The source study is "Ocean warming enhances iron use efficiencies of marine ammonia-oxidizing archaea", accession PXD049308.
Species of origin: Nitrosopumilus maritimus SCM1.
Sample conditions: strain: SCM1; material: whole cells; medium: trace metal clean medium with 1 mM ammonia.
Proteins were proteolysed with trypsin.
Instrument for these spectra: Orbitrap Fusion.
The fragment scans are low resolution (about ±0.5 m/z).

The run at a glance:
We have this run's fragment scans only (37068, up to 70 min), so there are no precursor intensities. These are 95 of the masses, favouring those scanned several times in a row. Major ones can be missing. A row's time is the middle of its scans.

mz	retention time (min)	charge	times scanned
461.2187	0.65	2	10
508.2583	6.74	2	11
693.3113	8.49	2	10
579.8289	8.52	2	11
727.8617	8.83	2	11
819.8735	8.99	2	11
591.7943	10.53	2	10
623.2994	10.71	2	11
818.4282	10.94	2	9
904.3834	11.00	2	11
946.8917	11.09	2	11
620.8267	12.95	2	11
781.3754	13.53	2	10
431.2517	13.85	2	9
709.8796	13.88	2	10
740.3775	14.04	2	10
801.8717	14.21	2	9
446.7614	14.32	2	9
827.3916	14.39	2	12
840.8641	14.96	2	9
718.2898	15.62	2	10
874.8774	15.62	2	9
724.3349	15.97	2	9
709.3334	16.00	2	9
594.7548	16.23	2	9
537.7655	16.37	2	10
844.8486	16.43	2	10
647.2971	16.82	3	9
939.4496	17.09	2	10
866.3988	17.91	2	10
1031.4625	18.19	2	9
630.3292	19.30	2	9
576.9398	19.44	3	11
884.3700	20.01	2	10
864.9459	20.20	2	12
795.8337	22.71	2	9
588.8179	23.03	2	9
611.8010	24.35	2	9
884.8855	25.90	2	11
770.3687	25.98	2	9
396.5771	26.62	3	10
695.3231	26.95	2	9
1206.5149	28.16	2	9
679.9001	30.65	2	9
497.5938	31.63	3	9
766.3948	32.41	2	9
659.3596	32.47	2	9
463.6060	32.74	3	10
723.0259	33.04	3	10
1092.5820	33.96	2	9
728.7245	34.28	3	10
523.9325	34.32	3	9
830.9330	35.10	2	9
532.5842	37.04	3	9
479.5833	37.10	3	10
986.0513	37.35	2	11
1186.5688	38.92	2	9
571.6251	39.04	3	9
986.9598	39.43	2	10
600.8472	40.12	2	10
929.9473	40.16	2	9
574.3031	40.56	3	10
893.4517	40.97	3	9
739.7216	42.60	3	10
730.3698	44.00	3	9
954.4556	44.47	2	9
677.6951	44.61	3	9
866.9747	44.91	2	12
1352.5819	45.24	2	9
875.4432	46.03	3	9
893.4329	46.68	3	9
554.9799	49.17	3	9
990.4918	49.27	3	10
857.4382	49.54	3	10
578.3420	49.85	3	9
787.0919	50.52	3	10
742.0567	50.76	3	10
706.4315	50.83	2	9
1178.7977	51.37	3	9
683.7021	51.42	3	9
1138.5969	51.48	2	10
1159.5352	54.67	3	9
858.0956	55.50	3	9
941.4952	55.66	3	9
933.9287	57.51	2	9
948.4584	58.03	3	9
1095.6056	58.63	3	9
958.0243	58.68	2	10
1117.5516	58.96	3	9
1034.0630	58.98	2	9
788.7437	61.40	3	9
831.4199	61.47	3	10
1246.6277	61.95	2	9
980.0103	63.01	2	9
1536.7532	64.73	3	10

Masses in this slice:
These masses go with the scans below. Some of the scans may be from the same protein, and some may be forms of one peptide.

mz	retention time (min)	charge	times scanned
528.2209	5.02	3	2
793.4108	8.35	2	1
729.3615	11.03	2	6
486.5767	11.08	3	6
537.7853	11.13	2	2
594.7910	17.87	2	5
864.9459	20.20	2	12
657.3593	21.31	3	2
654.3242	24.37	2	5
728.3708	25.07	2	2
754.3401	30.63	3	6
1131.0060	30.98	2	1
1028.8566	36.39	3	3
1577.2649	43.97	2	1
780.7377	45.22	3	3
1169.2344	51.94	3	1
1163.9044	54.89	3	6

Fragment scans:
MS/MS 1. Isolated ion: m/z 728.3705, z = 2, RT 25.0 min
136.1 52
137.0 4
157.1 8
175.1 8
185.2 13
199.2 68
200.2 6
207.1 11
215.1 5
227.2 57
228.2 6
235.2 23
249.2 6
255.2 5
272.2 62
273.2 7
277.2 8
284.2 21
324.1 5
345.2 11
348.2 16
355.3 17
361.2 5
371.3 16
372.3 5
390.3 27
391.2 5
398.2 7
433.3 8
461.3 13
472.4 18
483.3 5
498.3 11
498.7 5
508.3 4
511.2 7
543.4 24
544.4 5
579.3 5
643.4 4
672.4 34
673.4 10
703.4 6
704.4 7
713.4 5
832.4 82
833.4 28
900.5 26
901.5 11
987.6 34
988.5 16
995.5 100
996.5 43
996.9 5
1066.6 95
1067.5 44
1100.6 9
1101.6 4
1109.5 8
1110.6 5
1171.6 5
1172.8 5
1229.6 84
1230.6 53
Peak annotations:
m/z 136.1: immonium Y
m/z 157.1: y1-H2O
m/z 175.1: y1
m/z 199.2: a2
m/z 227.2: b2
m/z 255.2: y2-NH3
m/z 272.2: y2
m/z 371.3: y3
m/z 390.3: b3
m/z 391.2: b3 13C
m/z 433.3: a4
m/z 461.3: b4
m/z 472.4: y4
m/z 498.3: y8^2
m/z 543.4: y5
m/z 544.4: y5 13C
m/z 672.4: y6
m/z 673.4: y6 13C
m/z 832.4: y7
m/z 833.4: y7 13C
m/z 995.5: y8
m/z 996.5: y8 13C
m/z 1066.6: y9
m/z 1067.5: y9 13C
m/z 1229.6: y10
m/z 1230.6: y10 13C
Match: LLYAYC[Carbamidomethyl]EATVPR [99%]

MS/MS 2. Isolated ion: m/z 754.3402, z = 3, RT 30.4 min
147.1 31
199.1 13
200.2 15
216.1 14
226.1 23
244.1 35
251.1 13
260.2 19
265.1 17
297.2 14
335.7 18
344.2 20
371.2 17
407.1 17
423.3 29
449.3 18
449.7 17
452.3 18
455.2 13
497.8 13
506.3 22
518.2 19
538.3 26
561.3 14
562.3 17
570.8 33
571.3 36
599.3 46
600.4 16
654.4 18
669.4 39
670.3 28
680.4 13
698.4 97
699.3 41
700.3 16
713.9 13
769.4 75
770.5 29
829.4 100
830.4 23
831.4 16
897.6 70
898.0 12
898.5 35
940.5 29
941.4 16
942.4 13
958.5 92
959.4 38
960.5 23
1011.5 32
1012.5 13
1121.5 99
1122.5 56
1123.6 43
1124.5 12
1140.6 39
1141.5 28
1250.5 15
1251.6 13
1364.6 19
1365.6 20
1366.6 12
Peak annotations:
m/z 147.1: y1
m/z 216.1: a3
m/z 244.1: b3
m/z 260.2: y2
m/z 297.2: b4-H2O
m/z 423.3: y3
m/z 449.3: b9^2
m/z 452.3: b5
m/z 506.3: b10^2
m/z 538.3: y4
m/z 561.3: y8^2
m/z 570.8: b11^2
m/z 599.3: b6
m/z 600.4: b6 13C
m/z 669.4: y5
m/z 680.4: b7-H2O
m/z 698.4: b7
m/z 699.3: b7 13C
m/z 769.4: b8
m/z 770.5: b8 13C
m/z 829.4: y6
m/z 830.4: y6 13C
m/z 897.6: b9
m/z 940.5: y7-H2O
m/z 958.5: y7
m/z 959.4: y7 13C
m/z 1011.5: b10
m/z 1012.5: b10 13C
m/z 1121.5: y8
m/z 1122.5: y8 13C
m/z 1140.6: b11
m/z 1141.5: b11 13C
m/z 1250.5: y9
m/z 1251.6: y9 13C
m/z 1364.6: y10
m/z 1365.6: y10 13C
Match: SGVAHFVAQNEYEC[Carbamidomethyl]MDYIK [99%]

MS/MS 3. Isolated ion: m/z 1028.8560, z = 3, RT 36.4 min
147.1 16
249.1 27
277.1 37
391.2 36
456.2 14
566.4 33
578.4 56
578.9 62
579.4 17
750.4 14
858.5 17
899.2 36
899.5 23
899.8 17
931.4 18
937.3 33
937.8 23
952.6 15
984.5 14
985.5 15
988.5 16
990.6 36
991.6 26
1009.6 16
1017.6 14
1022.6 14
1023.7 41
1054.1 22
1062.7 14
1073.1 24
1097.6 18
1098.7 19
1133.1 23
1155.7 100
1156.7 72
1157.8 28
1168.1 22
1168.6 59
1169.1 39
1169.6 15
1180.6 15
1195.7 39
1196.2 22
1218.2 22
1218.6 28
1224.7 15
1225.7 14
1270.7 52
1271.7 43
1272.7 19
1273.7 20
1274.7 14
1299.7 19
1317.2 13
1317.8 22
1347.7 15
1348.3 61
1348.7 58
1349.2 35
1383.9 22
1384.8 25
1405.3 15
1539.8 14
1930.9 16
Peak annotations:
m/z 147.1: y1
m/z 249.1: a2
m/z 277.1: b2
m/z 391.2: b3
m/z 750.4: b6
m/z 858.5: y7
m/z 899.2: y25^3 or b17-H2O^2
m/z 937.3: y26^3
m/z 1098.7: b10-H2O
m/z 1155.7: y10
m/z 1156.7: y10 13C
m/z 1168.1: y22^2
m/z 1270.7: y11
m/z 1271.7: y11 13C
m/z 1347.7: y25^2 or b25-H2O^2
m/z 1383.9: y12
Match: FENPYVAASHGTVDNVIDPAETRPMLIK [90%]

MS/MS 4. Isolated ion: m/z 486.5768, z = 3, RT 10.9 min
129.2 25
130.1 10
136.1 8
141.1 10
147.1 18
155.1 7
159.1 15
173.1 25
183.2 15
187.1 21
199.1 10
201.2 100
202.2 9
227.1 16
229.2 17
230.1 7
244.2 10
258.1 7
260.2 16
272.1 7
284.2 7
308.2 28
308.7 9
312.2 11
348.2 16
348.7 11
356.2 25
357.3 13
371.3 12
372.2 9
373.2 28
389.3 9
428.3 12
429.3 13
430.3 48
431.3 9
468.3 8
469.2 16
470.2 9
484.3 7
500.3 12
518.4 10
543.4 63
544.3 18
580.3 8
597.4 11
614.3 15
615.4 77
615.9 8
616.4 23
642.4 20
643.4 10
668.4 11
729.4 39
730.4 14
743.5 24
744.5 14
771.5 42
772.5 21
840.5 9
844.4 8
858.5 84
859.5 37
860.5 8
Peak annotations:
m/z 129.2: y1-H2O
m/z 147.1: y1
m/z 227.1: b2-NH3
m/z 244.2: b2
m/z 260.2: y2
m/z 272.1: b5^2
m/z 356.2: b7-H2O^2 or y6-H2O^2
m/z 371.3: y3-H2O
m/z 389.3: y3
m/z 428.3: b4
m/z 500.3: y4-H2O
m/z 518.4: y4
m/z 543.4: b5
m/z 544.3: b5 13C
m/z 597.4: y5-H2O or b6-NH3
m/z 614.3: b6
m/z 615.4: y5
m/z 729.4: y6 or b7
m/z 844.4: y7
Match: KDLADADNPEELK [99%]

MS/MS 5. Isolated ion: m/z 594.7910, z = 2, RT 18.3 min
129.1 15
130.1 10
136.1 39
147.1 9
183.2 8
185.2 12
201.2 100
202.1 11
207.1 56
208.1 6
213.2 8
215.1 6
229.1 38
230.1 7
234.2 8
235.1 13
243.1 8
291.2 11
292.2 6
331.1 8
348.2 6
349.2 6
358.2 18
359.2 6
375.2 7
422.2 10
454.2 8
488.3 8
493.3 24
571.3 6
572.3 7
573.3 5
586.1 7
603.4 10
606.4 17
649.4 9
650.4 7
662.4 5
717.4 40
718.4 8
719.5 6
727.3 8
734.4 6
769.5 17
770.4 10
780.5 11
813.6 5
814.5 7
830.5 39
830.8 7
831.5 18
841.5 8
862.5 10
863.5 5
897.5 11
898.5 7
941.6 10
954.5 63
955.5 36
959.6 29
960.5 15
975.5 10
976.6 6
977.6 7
Peak annotations:
m/z 129.1: y1-H2O
m/z 136.1: immonium Y
m/z 147.1: y1
m/z 207.1: a2
m/z 234.2: y2
m/z 235.1: b2
m/z 291.2: y3
m/z 292.2: b3
m/z 331.1: b4-H2O
m/z 349.2: b4
m/z 422.2: y4
m/z 493.3: y5
m/z 606.4: y6
m/z 769.5: y7
m/z 770.4: y7 13C
m/z 897.5: y9
m/z 954.5: y10
Match: AYGGAYIAMGSK [99%]

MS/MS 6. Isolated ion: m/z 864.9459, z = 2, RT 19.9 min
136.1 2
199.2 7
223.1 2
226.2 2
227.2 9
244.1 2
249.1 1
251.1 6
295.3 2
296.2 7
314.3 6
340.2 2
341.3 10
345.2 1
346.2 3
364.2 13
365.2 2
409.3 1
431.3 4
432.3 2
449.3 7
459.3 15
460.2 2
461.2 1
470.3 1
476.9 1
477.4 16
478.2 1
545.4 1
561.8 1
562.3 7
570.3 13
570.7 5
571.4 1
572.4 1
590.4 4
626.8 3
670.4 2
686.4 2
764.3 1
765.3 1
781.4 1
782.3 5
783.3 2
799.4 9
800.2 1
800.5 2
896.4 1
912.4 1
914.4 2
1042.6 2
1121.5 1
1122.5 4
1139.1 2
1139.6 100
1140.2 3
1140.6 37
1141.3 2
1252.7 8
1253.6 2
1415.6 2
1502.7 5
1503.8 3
Peak annotations:
m/z 199.2: a2
m/z 227.2: b2
m/z 296.2: b3-H2O
m/z 314.3: b3
m/z 341.3: y3
m/z 449.3: a4
m/z 459.3: b4-H2O
m/z 460.2: b4-H2O 13C
m/z 470.3: y4
m/z 477.4: b4
m/z 478.2: b4 13C
m/z 562.3: a5
m/z 570.3: y10^2
m/z 590.4: b5
m/z 626.8: y11^2
m/z 686.4: y6
m/z 782.3: y7-H2O
m/z 783.3: y7-H2O 13C
m/z 799.4: y14-H2O^2
m/z 1122.5: y10-NH3
m/z 1139.6: y10
m/z 1252.7: y11
m/z 1253.6: y11 13C
m/z 1502.7: y13
m/z 1503.8: y13 13C
Match: LISYIPQNNSEEPPK [99%]

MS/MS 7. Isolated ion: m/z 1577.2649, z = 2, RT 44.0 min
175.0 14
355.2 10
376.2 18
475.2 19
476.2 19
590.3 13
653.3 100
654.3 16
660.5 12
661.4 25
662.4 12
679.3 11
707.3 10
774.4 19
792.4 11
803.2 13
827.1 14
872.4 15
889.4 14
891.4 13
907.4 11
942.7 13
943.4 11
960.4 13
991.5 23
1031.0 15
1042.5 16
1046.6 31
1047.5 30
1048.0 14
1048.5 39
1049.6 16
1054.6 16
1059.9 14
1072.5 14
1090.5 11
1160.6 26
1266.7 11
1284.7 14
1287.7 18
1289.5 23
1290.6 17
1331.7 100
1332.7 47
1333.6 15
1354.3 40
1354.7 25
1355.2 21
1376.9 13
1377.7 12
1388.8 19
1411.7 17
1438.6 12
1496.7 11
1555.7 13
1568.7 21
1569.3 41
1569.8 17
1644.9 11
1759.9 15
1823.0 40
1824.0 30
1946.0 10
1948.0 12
Peak annotations:
m/z 376.2: y3-NH3
m/z 653.3: y5
m/z 654.3: y5 13C
m/z 942.7: y16^2
m/z 991.5: y8
m/z 1042.5: b9
m/z 1331.7: y11
m/z 1332.7: y11 13C
m/z 1354.3: y23^2
m/z 1411.7: y24^2
m/z 1496.7: b13
m/z 1823.0: b16
m/z 1824.0: b16 13C
Match: TDDDPNRLDNNLINVIPENPLQPYDMK [90%]

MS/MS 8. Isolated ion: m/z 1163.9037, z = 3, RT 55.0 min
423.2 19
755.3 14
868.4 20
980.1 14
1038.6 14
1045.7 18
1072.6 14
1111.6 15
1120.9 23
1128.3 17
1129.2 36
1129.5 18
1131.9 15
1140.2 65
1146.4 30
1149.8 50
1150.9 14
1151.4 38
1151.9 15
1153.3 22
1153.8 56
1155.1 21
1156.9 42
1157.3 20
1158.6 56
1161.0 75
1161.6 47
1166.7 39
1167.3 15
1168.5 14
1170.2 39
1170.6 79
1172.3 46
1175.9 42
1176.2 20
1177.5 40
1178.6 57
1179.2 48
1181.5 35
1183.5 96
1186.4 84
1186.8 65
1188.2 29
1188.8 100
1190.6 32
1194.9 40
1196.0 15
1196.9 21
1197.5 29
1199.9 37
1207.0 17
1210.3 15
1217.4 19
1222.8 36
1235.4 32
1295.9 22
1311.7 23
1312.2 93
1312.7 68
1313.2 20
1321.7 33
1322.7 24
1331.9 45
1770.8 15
Peak annotations:
m/z 423.2: b3
m/z 755.3: b6
m/z 868.4: b7
m/z 1153.3: b21-H2O^2
m/z 1207.0: y22^2
m/z 1311.7: y24^2
m/z 1321.7: y12
m/z 1322.7: y12 13C
Match: FC[Carbamidomethyl]DAFNIPIITLVDTPGYMPGSNQEHNGIIR [60%]

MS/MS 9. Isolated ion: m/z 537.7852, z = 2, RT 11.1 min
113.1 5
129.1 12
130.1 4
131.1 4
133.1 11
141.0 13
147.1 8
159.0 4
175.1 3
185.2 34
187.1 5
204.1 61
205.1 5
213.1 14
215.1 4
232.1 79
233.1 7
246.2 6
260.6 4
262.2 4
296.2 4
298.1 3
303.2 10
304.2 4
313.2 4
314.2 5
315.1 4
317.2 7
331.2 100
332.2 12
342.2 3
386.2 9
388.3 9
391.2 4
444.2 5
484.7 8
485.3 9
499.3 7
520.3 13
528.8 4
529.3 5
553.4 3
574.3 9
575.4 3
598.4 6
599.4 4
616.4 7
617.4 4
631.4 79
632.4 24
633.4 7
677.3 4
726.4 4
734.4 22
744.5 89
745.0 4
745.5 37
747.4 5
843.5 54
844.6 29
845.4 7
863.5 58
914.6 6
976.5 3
Peak annotations:
m/z 129.1: y1-H2O
m/z 133.1: a1
m/z 147.1: y1
m/z 204.1: a2
m/z 232.1: b2
m/z 246.2: y2
m/z 303.2: a3
m/z 313.2: b3-H2O
m/z 317.2: y3
m/z 331.2: b3
m/z 388.3: y4
m/z 444.2: b4
m/z 499.3: y5-H2O
m/z 528.8: precursor-H2O^2
m/z 574.3: y6
m/z 575.4: y6 13C
m/z 631.4: y7
m/z 632.4: y7 13C
m/z 726.4: y8-H2O
m/z 744.5: y8
m/z 843.5: y9
m/z 844.6: y9 13C
m/z 914.6: y10
Match: C[Carbamidomethyl]AVLGGEAAVK [99%]

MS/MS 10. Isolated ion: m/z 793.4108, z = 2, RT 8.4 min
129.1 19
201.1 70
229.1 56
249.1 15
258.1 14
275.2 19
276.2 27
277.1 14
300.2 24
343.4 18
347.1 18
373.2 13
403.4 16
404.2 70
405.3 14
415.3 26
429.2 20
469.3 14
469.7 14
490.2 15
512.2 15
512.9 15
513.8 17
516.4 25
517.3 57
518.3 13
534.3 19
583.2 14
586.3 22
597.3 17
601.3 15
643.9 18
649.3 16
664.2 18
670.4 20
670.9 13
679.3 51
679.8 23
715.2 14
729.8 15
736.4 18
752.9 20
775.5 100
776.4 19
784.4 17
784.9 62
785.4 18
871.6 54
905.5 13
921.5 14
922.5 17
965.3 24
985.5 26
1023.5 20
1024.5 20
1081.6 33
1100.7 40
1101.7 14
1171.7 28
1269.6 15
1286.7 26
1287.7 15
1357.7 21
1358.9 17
Peak annotations:
m/z 129.1: y1-H2O
m/z 201.1: a2
m/z 229.1: b2
m/z 275.2: y2
m/z 300.2: b3
m/z 403.4: y3
m/z 415.3: b4
m/z 516.4: y4
m/z 583.2: b6-H2O
m/z 586.3: y10^2
m/z 601.3: b6
m/z 643.9: y11^2
m/z 679.3: y12^2
m/z 715.2: b7
m/z 784.9: precursor-H2O^2
m/z 871.6: y7
m/z 985.5: y8
m/z 1100.7: y9
m/z 1101.7: y9 13C
m/z 1171.7: y10
m/z 1286.7: y11
m/z 1287.7: y11 13C
m/z 1357.7: y12
m/z 1358.9: y12 13C
Match: DLADADNPEELKKK [99%]

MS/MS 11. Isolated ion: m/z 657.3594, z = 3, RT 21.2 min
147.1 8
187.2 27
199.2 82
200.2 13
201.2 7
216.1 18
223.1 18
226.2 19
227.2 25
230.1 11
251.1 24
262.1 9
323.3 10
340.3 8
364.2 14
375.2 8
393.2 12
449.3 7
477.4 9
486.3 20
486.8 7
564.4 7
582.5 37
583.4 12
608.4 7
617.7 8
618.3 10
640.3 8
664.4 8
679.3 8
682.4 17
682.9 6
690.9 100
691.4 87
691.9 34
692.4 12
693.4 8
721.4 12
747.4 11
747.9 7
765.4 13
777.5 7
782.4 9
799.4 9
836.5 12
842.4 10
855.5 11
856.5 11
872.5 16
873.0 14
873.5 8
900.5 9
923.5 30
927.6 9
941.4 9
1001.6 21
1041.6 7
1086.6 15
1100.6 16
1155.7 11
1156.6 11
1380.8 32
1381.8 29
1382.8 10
Compared with scan 6, the neutral mass is about 241.18 Da heavier. The peaks in common include scan 6's b2 and b4. Shifted by that mass, divided by the ion's charge: scan 6's y3 to 582.5 (y5 here), y6 to 927.6 (y8 here), y10 to 1380.8 (y12 here), y10^2 to 690.9 (y12^2 here), y11^2 to 747.4 (y13^2 here).
Peak annotations:
m/z 147.1: y1
m/z 199.2: a2
m/z 227.2: b2
m/z 449.3: a4
m/z 477.4: b4
m/z 564.4: y5-H2O
m/z 582.5: y5
m/z 583.4: y5 13C
m/z 690.9: y12^2
m/z 747.4: y13^2
m/z 872.5: y15^2
m/z 927.6: y8
m/z 1041.6: y9
m/z 1155.7: y10
m/z 1380.8: y12
m/z 1381.8: y12 13C
Match: LISYIPQNNSEEPPKIK [99%]

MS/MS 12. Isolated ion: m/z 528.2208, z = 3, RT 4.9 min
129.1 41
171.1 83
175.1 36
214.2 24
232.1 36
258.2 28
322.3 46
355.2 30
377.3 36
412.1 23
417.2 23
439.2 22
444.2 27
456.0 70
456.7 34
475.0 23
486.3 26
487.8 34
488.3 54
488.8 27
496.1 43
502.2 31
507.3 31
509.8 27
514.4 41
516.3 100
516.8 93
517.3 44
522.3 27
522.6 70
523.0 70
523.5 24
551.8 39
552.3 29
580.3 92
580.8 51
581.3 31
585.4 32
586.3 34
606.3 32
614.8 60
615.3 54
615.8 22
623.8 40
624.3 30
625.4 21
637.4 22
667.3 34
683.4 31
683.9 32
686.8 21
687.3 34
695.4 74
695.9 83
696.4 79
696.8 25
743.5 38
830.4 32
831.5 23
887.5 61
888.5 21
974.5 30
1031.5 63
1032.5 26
Peak annotations:
m/z 175.1: y1
m/z 322.3: y2
m/z 355.2: b3
m/z 412.1: b4
m/z 456.0: y11^3
m/z 475.0: y12^3
m/z 502.2: b9^2
m/z 522.6: precursor-H2O^3
m/z 580.3: y4
m/z 586.3: y9^2
m/z 614.8: y10^2
m/z 637.4: b6
m/z 683.4: y11^2
m/z 695.4: y5
Match: C[Carbamidomethyl]GHGPQNHDEEFR [99%]

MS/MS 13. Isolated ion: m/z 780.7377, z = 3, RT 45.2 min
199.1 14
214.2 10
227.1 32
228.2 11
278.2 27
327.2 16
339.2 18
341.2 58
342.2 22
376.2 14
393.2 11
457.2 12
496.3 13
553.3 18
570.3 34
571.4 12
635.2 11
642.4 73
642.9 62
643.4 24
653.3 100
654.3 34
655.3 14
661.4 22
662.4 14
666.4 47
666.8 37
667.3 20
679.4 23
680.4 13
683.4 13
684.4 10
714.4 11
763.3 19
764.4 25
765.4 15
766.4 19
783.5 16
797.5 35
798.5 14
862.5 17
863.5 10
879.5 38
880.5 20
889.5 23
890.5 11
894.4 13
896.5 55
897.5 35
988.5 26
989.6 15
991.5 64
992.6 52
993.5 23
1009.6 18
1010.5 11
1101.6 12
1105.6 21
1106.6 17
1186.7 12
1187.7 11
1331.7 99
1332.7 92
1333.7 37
Relative to scan 7, this peptide measures about 813.32 Da lighter. Recurring here: that scan's y5, y8 and y11. Moved by the same mass: scan 7's b13 to 683.4 (b6 here), b16 to 1009.6 (b9 here).
Peak annotations:
m/z 278.2: y2
m/z 327.2: y5^2
m/z 376.2: y3-NH3
m/z 393.2: y3
m/z 457.2: b4
m/z 496.3: y8^2
m/z 553.3: b5-NH3 or y9^2
m/z 570.3: b5
m/z 571.4: b5 13C
m/z 653.3: y5
m/z 654.3: y5 13C
m/z 683.4: b6
m/z 764.4: y6-NH3
m/z 765.4: y6-NH3 13C
m/z 797.5: b7
m/z 798.5: b7 13C
m/z 879.5: b8-NH3
m/z 880.5: b8-NH3 13C
m/z 894.4: y7
m/z 896.5: b8
m/z 897.5: b8 13C
m/z 991.5: y8
m/z 1009.6: b9
m/z 1010.5: b9 13C
m/z 1105.6: y9
m/z 1331.7: y11
m/z 1332.7: y11 13C
Match: LDNNLINVIPENPLQPYDMK [99%]

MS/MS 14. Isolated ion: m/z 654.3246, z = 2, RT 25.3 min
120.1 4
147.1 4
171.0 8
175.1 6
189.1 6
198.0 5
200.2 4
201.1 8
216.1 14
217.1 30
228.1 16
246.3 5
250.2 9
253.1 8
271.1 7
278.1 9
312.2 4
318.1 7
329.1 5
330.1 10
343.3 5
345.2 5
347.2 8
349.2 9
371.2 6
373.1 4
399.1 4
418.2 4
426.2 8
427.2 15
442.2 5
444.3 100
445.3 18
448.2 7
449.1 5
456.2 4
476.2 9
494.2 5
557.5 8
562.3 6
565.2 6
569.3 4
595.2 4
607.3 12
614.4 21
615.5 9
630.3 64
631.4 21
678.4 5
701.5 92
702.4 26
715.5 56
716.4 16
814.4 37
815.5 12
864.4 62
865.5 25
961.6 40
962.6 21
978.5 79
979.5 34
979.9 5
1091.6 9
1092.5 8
Peak annotations:
m/z 175.1: y1
m/z 189.1: a2
m/z 217.1: b2
m/z 246.3: y2
m/z 312.2: b3-H2O
m/z 330.1: b3
m/z 347.2: y3
m/z 427.2: b4-NH3 or y4-NH3
m/z 444.3: y4 or b4
m/z 607.3: b5
m/z 630.3: y5
m/z 631.4: y5 13C
m/z 678.4: b6
m/z 701.5: y6
m/z 702.4: y6 13C
m/z 864.4: y7
m/z 865.5: y7 13C
m/z 961.6: b8
m/z 962.6: b8 13C
m/z 978.5: y8
m/z 979.5: y8 13C
m/z 1091.6: y9
m/z 1092.5: y9 13C
Match: TDINYAWPTAR [99%]

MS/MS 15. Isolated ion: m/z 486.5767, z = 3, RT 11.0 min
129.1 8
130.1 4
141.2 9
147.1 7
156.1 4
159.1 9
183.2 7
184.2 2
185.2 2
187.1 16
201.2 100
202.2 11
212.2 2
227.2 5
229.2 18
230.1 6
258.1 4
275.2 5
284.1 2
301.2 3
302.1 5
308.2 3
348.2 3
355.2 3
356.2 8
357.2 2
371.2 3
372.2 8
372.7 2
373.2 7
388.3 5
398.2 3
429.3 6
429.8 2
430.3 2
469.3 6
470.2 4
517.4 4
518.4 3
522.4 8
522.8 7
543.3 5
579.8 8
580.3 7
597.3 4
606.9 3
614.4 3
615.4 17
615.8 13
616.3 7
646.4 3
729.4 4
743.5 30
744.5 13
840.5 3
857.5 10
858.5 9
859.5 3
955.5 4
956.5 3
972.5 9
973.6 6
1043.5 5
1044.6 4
Compared with scan 10, the neutral mass is about 128.10 Da lighter. The peaks in common include that scan's b2 and y2. Moved by the same mass: scan 10's y4 to 388.3 (y3 here), y7 to 743.5 (y6 here), y8 to 857.5 (y7 here), y9 to 972.5 (y8 here), y10 to 1043.5 (y9 here).
Peak annotations:
m/z 129.1: y1-H2O
m/z 147.1: y1
m/z 201.2: a2
m/z 229.2: b2
m/z 275.2: y2
m/z 301.2: b6^2
m/z 371.2: y3-NH3
m/z 372.2: y6^2
m/z 388.3: y3
m/z 429.3: y7^2
m/z 517.4: y4
m/z 522.4: y9^2
m/z 579.8: y10^2
m/z 615.4: y11^2
m/z 646.4: y5
m/z 743.5: y6
m/z 744.5: y6 13C
m/z 840.5: y7-NH3
m/z 857.5: y7
m/z 955.5: y8-NH3
m/z 972.5: y8
m/z 973.6: y8 13C
m/z 1043.5: y9
m/z 1044.6: y9 13C
Match: DLADADNPEELKK [99%]

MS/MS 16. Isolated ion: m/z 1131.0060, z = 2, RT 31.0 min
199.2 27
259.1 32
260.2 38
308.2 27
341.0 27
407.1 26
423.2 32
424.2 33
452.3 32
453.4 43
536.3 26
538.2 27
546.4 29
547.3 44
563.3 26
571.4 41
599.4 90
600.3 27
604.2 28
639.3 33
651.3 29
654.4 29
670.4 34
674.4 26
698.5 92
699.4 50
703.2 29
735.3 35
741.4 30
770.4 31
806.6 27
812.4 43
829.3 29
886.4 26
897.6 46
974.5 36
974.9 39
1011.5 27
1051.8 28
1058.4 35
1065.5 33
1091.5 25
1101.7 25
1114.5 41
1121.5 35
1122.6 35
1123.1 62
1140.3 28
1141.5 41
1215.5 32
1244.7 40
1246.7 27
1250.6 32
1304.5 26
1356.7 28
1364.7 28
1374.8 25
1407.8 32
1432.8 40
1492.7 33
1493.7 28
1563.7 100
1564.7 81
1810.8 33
The same neutral mass as scan 2, at another charge. The peaks in common include scan 2's b10, y2, y3, y4, y6, y8, y9 and y10.
Peak annotations:
m/z 260.2: y2
m/z 423.2: y3
m/z 452.3: b5
m/z 538.2: y4
m/z 599.4: b6
m/z 600.3: b6 13C
m/z 651.3: y5-H2O
m/z 670.4: a7
m/z 698.5: b7
m/z 699.4: b7 13C
m/z 741.4: a8
m/z 829.3: y6
m/z 897.6: b9
m/z 1011.5: b10
m/z 1121.5: y8
m/z 1250.6: y9
m/z 1364.7: y10
m/z 1432.8: b13
m/z 1492.7: y11
m/z 1493.7: y11 13C
m/z 1563.7: y12
m/z 1564.7: y12 13C
Match: SGVAHFVAQNEYEC[Carbamidomethyl]MDYIK [99%]

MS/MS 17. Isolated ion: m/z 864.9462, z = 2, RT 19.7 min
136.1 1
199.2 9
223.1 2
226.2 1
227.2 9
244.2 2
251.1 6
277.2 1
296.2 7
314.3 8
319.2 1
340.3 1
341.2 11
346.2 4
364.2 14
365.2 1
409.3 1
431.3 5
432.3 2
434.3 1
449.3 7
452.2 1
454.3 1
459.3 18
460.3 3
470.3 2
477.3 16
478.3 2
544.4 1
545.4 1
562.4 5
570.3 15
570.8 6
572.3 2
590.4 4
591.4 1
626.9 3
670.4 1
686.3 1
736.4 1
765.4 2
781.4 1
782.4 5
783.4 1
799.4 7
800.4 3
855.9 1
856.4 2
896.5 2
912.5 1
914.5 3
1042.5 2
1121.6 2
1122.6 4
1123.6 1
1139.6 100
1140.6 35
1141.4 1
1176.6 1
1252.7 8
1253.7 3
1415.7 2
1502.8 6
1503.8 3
The same precursor as scan 6 and at about the same time. The peaks in common include scan 6's b5, y3, y4, y10, y10^2, y11, y11^2 and y13.
Peak annotations:
m/z 199.2: a2
m/z 227.2: b2
m/z 296.2: b3-H2O
m/z 314.3: b3
m/z 341.2: y3
m/z 449.3: a4
m/z 459.3: b4-H2O
m/z 470.3: y4
m/z 477.3: b4
m/z 478.3: b4 13C
m/z 562.4: a5
m/z 570.3: y10^2
m/z 590.4: b5
m/z 591.4: b5 13C
m/z 626.9: y11^2
m/z 782.4: y7-H2O
m/z 914.5: y8
m/z 1121.6: y10-H2O
m/z 1122.6: y10-NH3
m/z 1123.6: y10-NH3 13C
m/z 1139.6: y10
m/z 1140.6: y10 13C
m/z 1252.7: y11
m/z 1253.7: y11 13C
m/z 1415.7: y12
m/z 1502.8: y13
m/z 1503.8: y13 13C
Match: LISYIPQNNSEEPPK [99%]

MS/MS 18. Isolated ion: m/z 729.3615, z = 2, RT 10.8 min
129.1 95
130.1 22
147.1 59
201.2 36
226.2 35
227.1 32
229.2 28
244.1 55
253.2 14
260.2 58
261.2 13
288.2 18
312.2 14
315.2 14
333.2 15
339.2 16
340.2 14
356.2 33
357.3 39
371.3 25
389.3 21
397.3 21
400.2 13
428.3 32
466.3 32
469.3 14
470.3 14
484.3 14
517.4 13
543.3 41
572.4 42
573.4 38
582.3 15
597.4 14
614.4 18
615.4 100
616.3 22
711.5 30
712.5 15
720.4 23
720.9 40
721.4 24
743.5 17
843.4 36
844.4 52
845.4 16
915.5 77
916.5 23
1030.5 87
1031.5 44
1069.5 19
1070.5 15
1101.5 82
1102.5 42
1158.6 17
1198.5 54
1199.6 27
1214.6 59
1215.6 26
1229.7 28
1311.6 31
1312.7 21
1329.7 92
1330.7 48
The same neutral mass as scan 4, at another charge and at about the same time. The peaks in common include that scan's b4, b5, b6, y1, y2, y3, y5 and y7.
Peak annotations:
m/z 129.1: y1-H2O
m/z 147.1: y1
m/z 226.2: b2-H2O
m/z 244.1: b2
m/z 260.2: y2
m/z 339.2: b3-H2O
m/z 357.3: b3
m/z 371.3: y3-H2O
m/z 389.3: y3
m/z 400.2: a4
m/z 428.3: b4
m/z 543.3: b5
m/z 597.4: y5-H2O or b6-NH3
m/z 614.4: b6
m/z 615.4: y5
m/z 616.3: y5 13C
m/z 711.5: y6-H2O or b7-H2O
m/z 720.4: precursor-H2O^2
m/z 843.4: b8
m/z 844.4: y7
m/z 845.4: y7 13C
m/z 915.5: y8
m/z 916.5: y8 13C
m/z 1030.5: y9
m/z 1031.5: y9 13C
m/z 1069.5: b10
m/z 1070.5: b10 13C
m/z 1101.5: y10
m/z 1102.5: y10 13C
m/z 1198.5: b11
m/z 1199.6: b11 13C
m/z 1214.6: y11
m/z 1215.6: y11 13C
m/z 1311.6: b12
m/z 1312.7: b12 13C
m/z 1329.7: y12
m/z 1330.7: y12 13C
Match: KDLADADNPEELK [99%]

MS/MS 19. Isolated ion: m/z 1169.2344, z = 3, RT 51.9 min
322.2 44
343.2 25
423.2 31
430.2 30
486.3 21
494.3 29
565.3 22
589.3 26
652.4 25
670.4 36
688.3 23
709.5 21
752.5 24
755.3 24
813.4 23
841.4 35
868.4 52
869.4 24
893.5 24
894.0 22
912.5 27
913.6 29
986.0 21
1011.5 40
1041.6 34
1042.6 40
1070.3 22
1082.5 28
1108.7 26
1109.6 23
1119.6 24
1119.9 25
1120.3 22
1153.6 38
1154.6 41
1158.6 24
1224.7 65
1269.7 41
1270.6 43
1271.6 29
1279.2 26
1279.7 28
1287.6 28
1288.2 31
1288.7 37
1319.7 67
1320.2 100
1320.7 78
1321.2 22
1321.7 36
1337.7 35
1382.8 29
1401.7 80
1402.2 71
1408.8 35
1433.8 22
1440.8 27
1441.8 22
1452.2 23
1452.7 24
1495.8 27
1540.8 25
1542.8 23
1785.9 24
Peak annotations:
m/z 423.2: b3
m/z 494.3: b4
m/z 709.5: y6
m/z 755.3: b6
m/z 868.4: b7
m/z 869.4: b7 13C
m/z 893.5: y16^2
m/z 1120.3: y30^3
m/z 1158.6: y21^2
m/z 1224.7: y11
m/z 1270.6: b23^2
m/z 1319.7: y24^2
m/z 1785.9: y16
Match: FC[Carbamidomethyl]DAFNIPIITLVDTPGYM[Oxidation]PGSNQEHNGIIR [80%]; alternatively FC[Carbamidomethyl]DAFNIPIITLVDTP[Oxidation]GYMPGSNQEHNGIIR [5%]
Localization is not certain.

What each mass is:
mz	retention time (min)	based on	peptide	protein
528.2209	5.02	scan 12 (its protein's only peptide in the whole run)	C[Carbamidomethyl]GHGPQNHDEEFR	Uncharacterized protein (A9A151) (rests on one peptide)
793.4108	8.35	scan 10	DLADADNPEELKKK	Carboxyl transferase (A9A340)
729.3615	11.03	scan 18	KDLADADNPEELK	Carboxyl transferase (A9A340)
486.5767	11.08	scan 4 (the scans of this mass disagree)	KDLADADNPEELK	Carboxyl transferase (A9A340)
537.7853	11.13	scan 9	C[Carbamidomethyl]AVLGGEAAVK	Carboxyl transferase (A9A340)
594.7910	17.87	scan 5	AYGGAYIAMGSK	Carboxyl transferase (A9A340)
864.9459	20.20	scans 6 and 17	LISYIPQNNSEEPPK	Carboxyl transferase (A9A340)
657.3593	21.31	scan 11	LISYIPQNNSEEPPKIK	Carboxyl transferase (A9A340)
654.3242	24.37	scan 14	TDINYAWPTAR	Carboxyl transferase (A9A340)
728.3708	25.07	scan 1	LLYAYC[Carbamidomethyl]EATVPR	Carboxyl transferase (A9A340)
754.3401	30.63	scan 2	SGVAHFVAQNEYEC[Carbamidomethyl]MDYIK	Carboxyl transferase (A9A340)
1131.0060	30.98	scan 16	SGVAHFVAQNEYEC[Carbamidomethyl]MDYIK	Carboxyl transferase (A9A340)
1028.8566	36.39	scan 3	FENPYVAASHGTVDNVIDPAETRPMLIK	Carboxyl transferase (A9A340)
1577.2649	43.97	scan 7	TDDDPNRLDNNLINVIPENPLQPYDMK	Carboxyl transferase (A9A340)
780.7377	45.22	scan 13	LDNNLINVIPENPLQPYDMK	Carboxyl transferase (A9A340)
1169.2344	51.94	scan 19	FC[Carbamidomethyl]DAFNIPIITLVDTPGYM[Oxidation]PGSNQEHNGIIR (site uncertain)	Carboxyl transferase (A9A340)
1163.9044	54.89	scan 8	FC[Carbamidomethyl]DAFNIPIITLVDTPGYMPGSNQEHNGIIR (uncertain)	Carboxyl transferase (A9A340), if the peptide is right

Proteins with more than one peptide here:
- Scans 1, 2, 3, 4, 5, 6, 7, 9, 10, 11, 13, 14, 15, 16, 17, 18 and 19: 14 peptides of Carboxyl transferase (Nmar_0272, A9A340). These scans cover residues 222-240, 242-285, 348-378, 383-394, 402-413, 417-438, 443-457 and 466-493 of its 515 residues. Scan 8 may belong here too.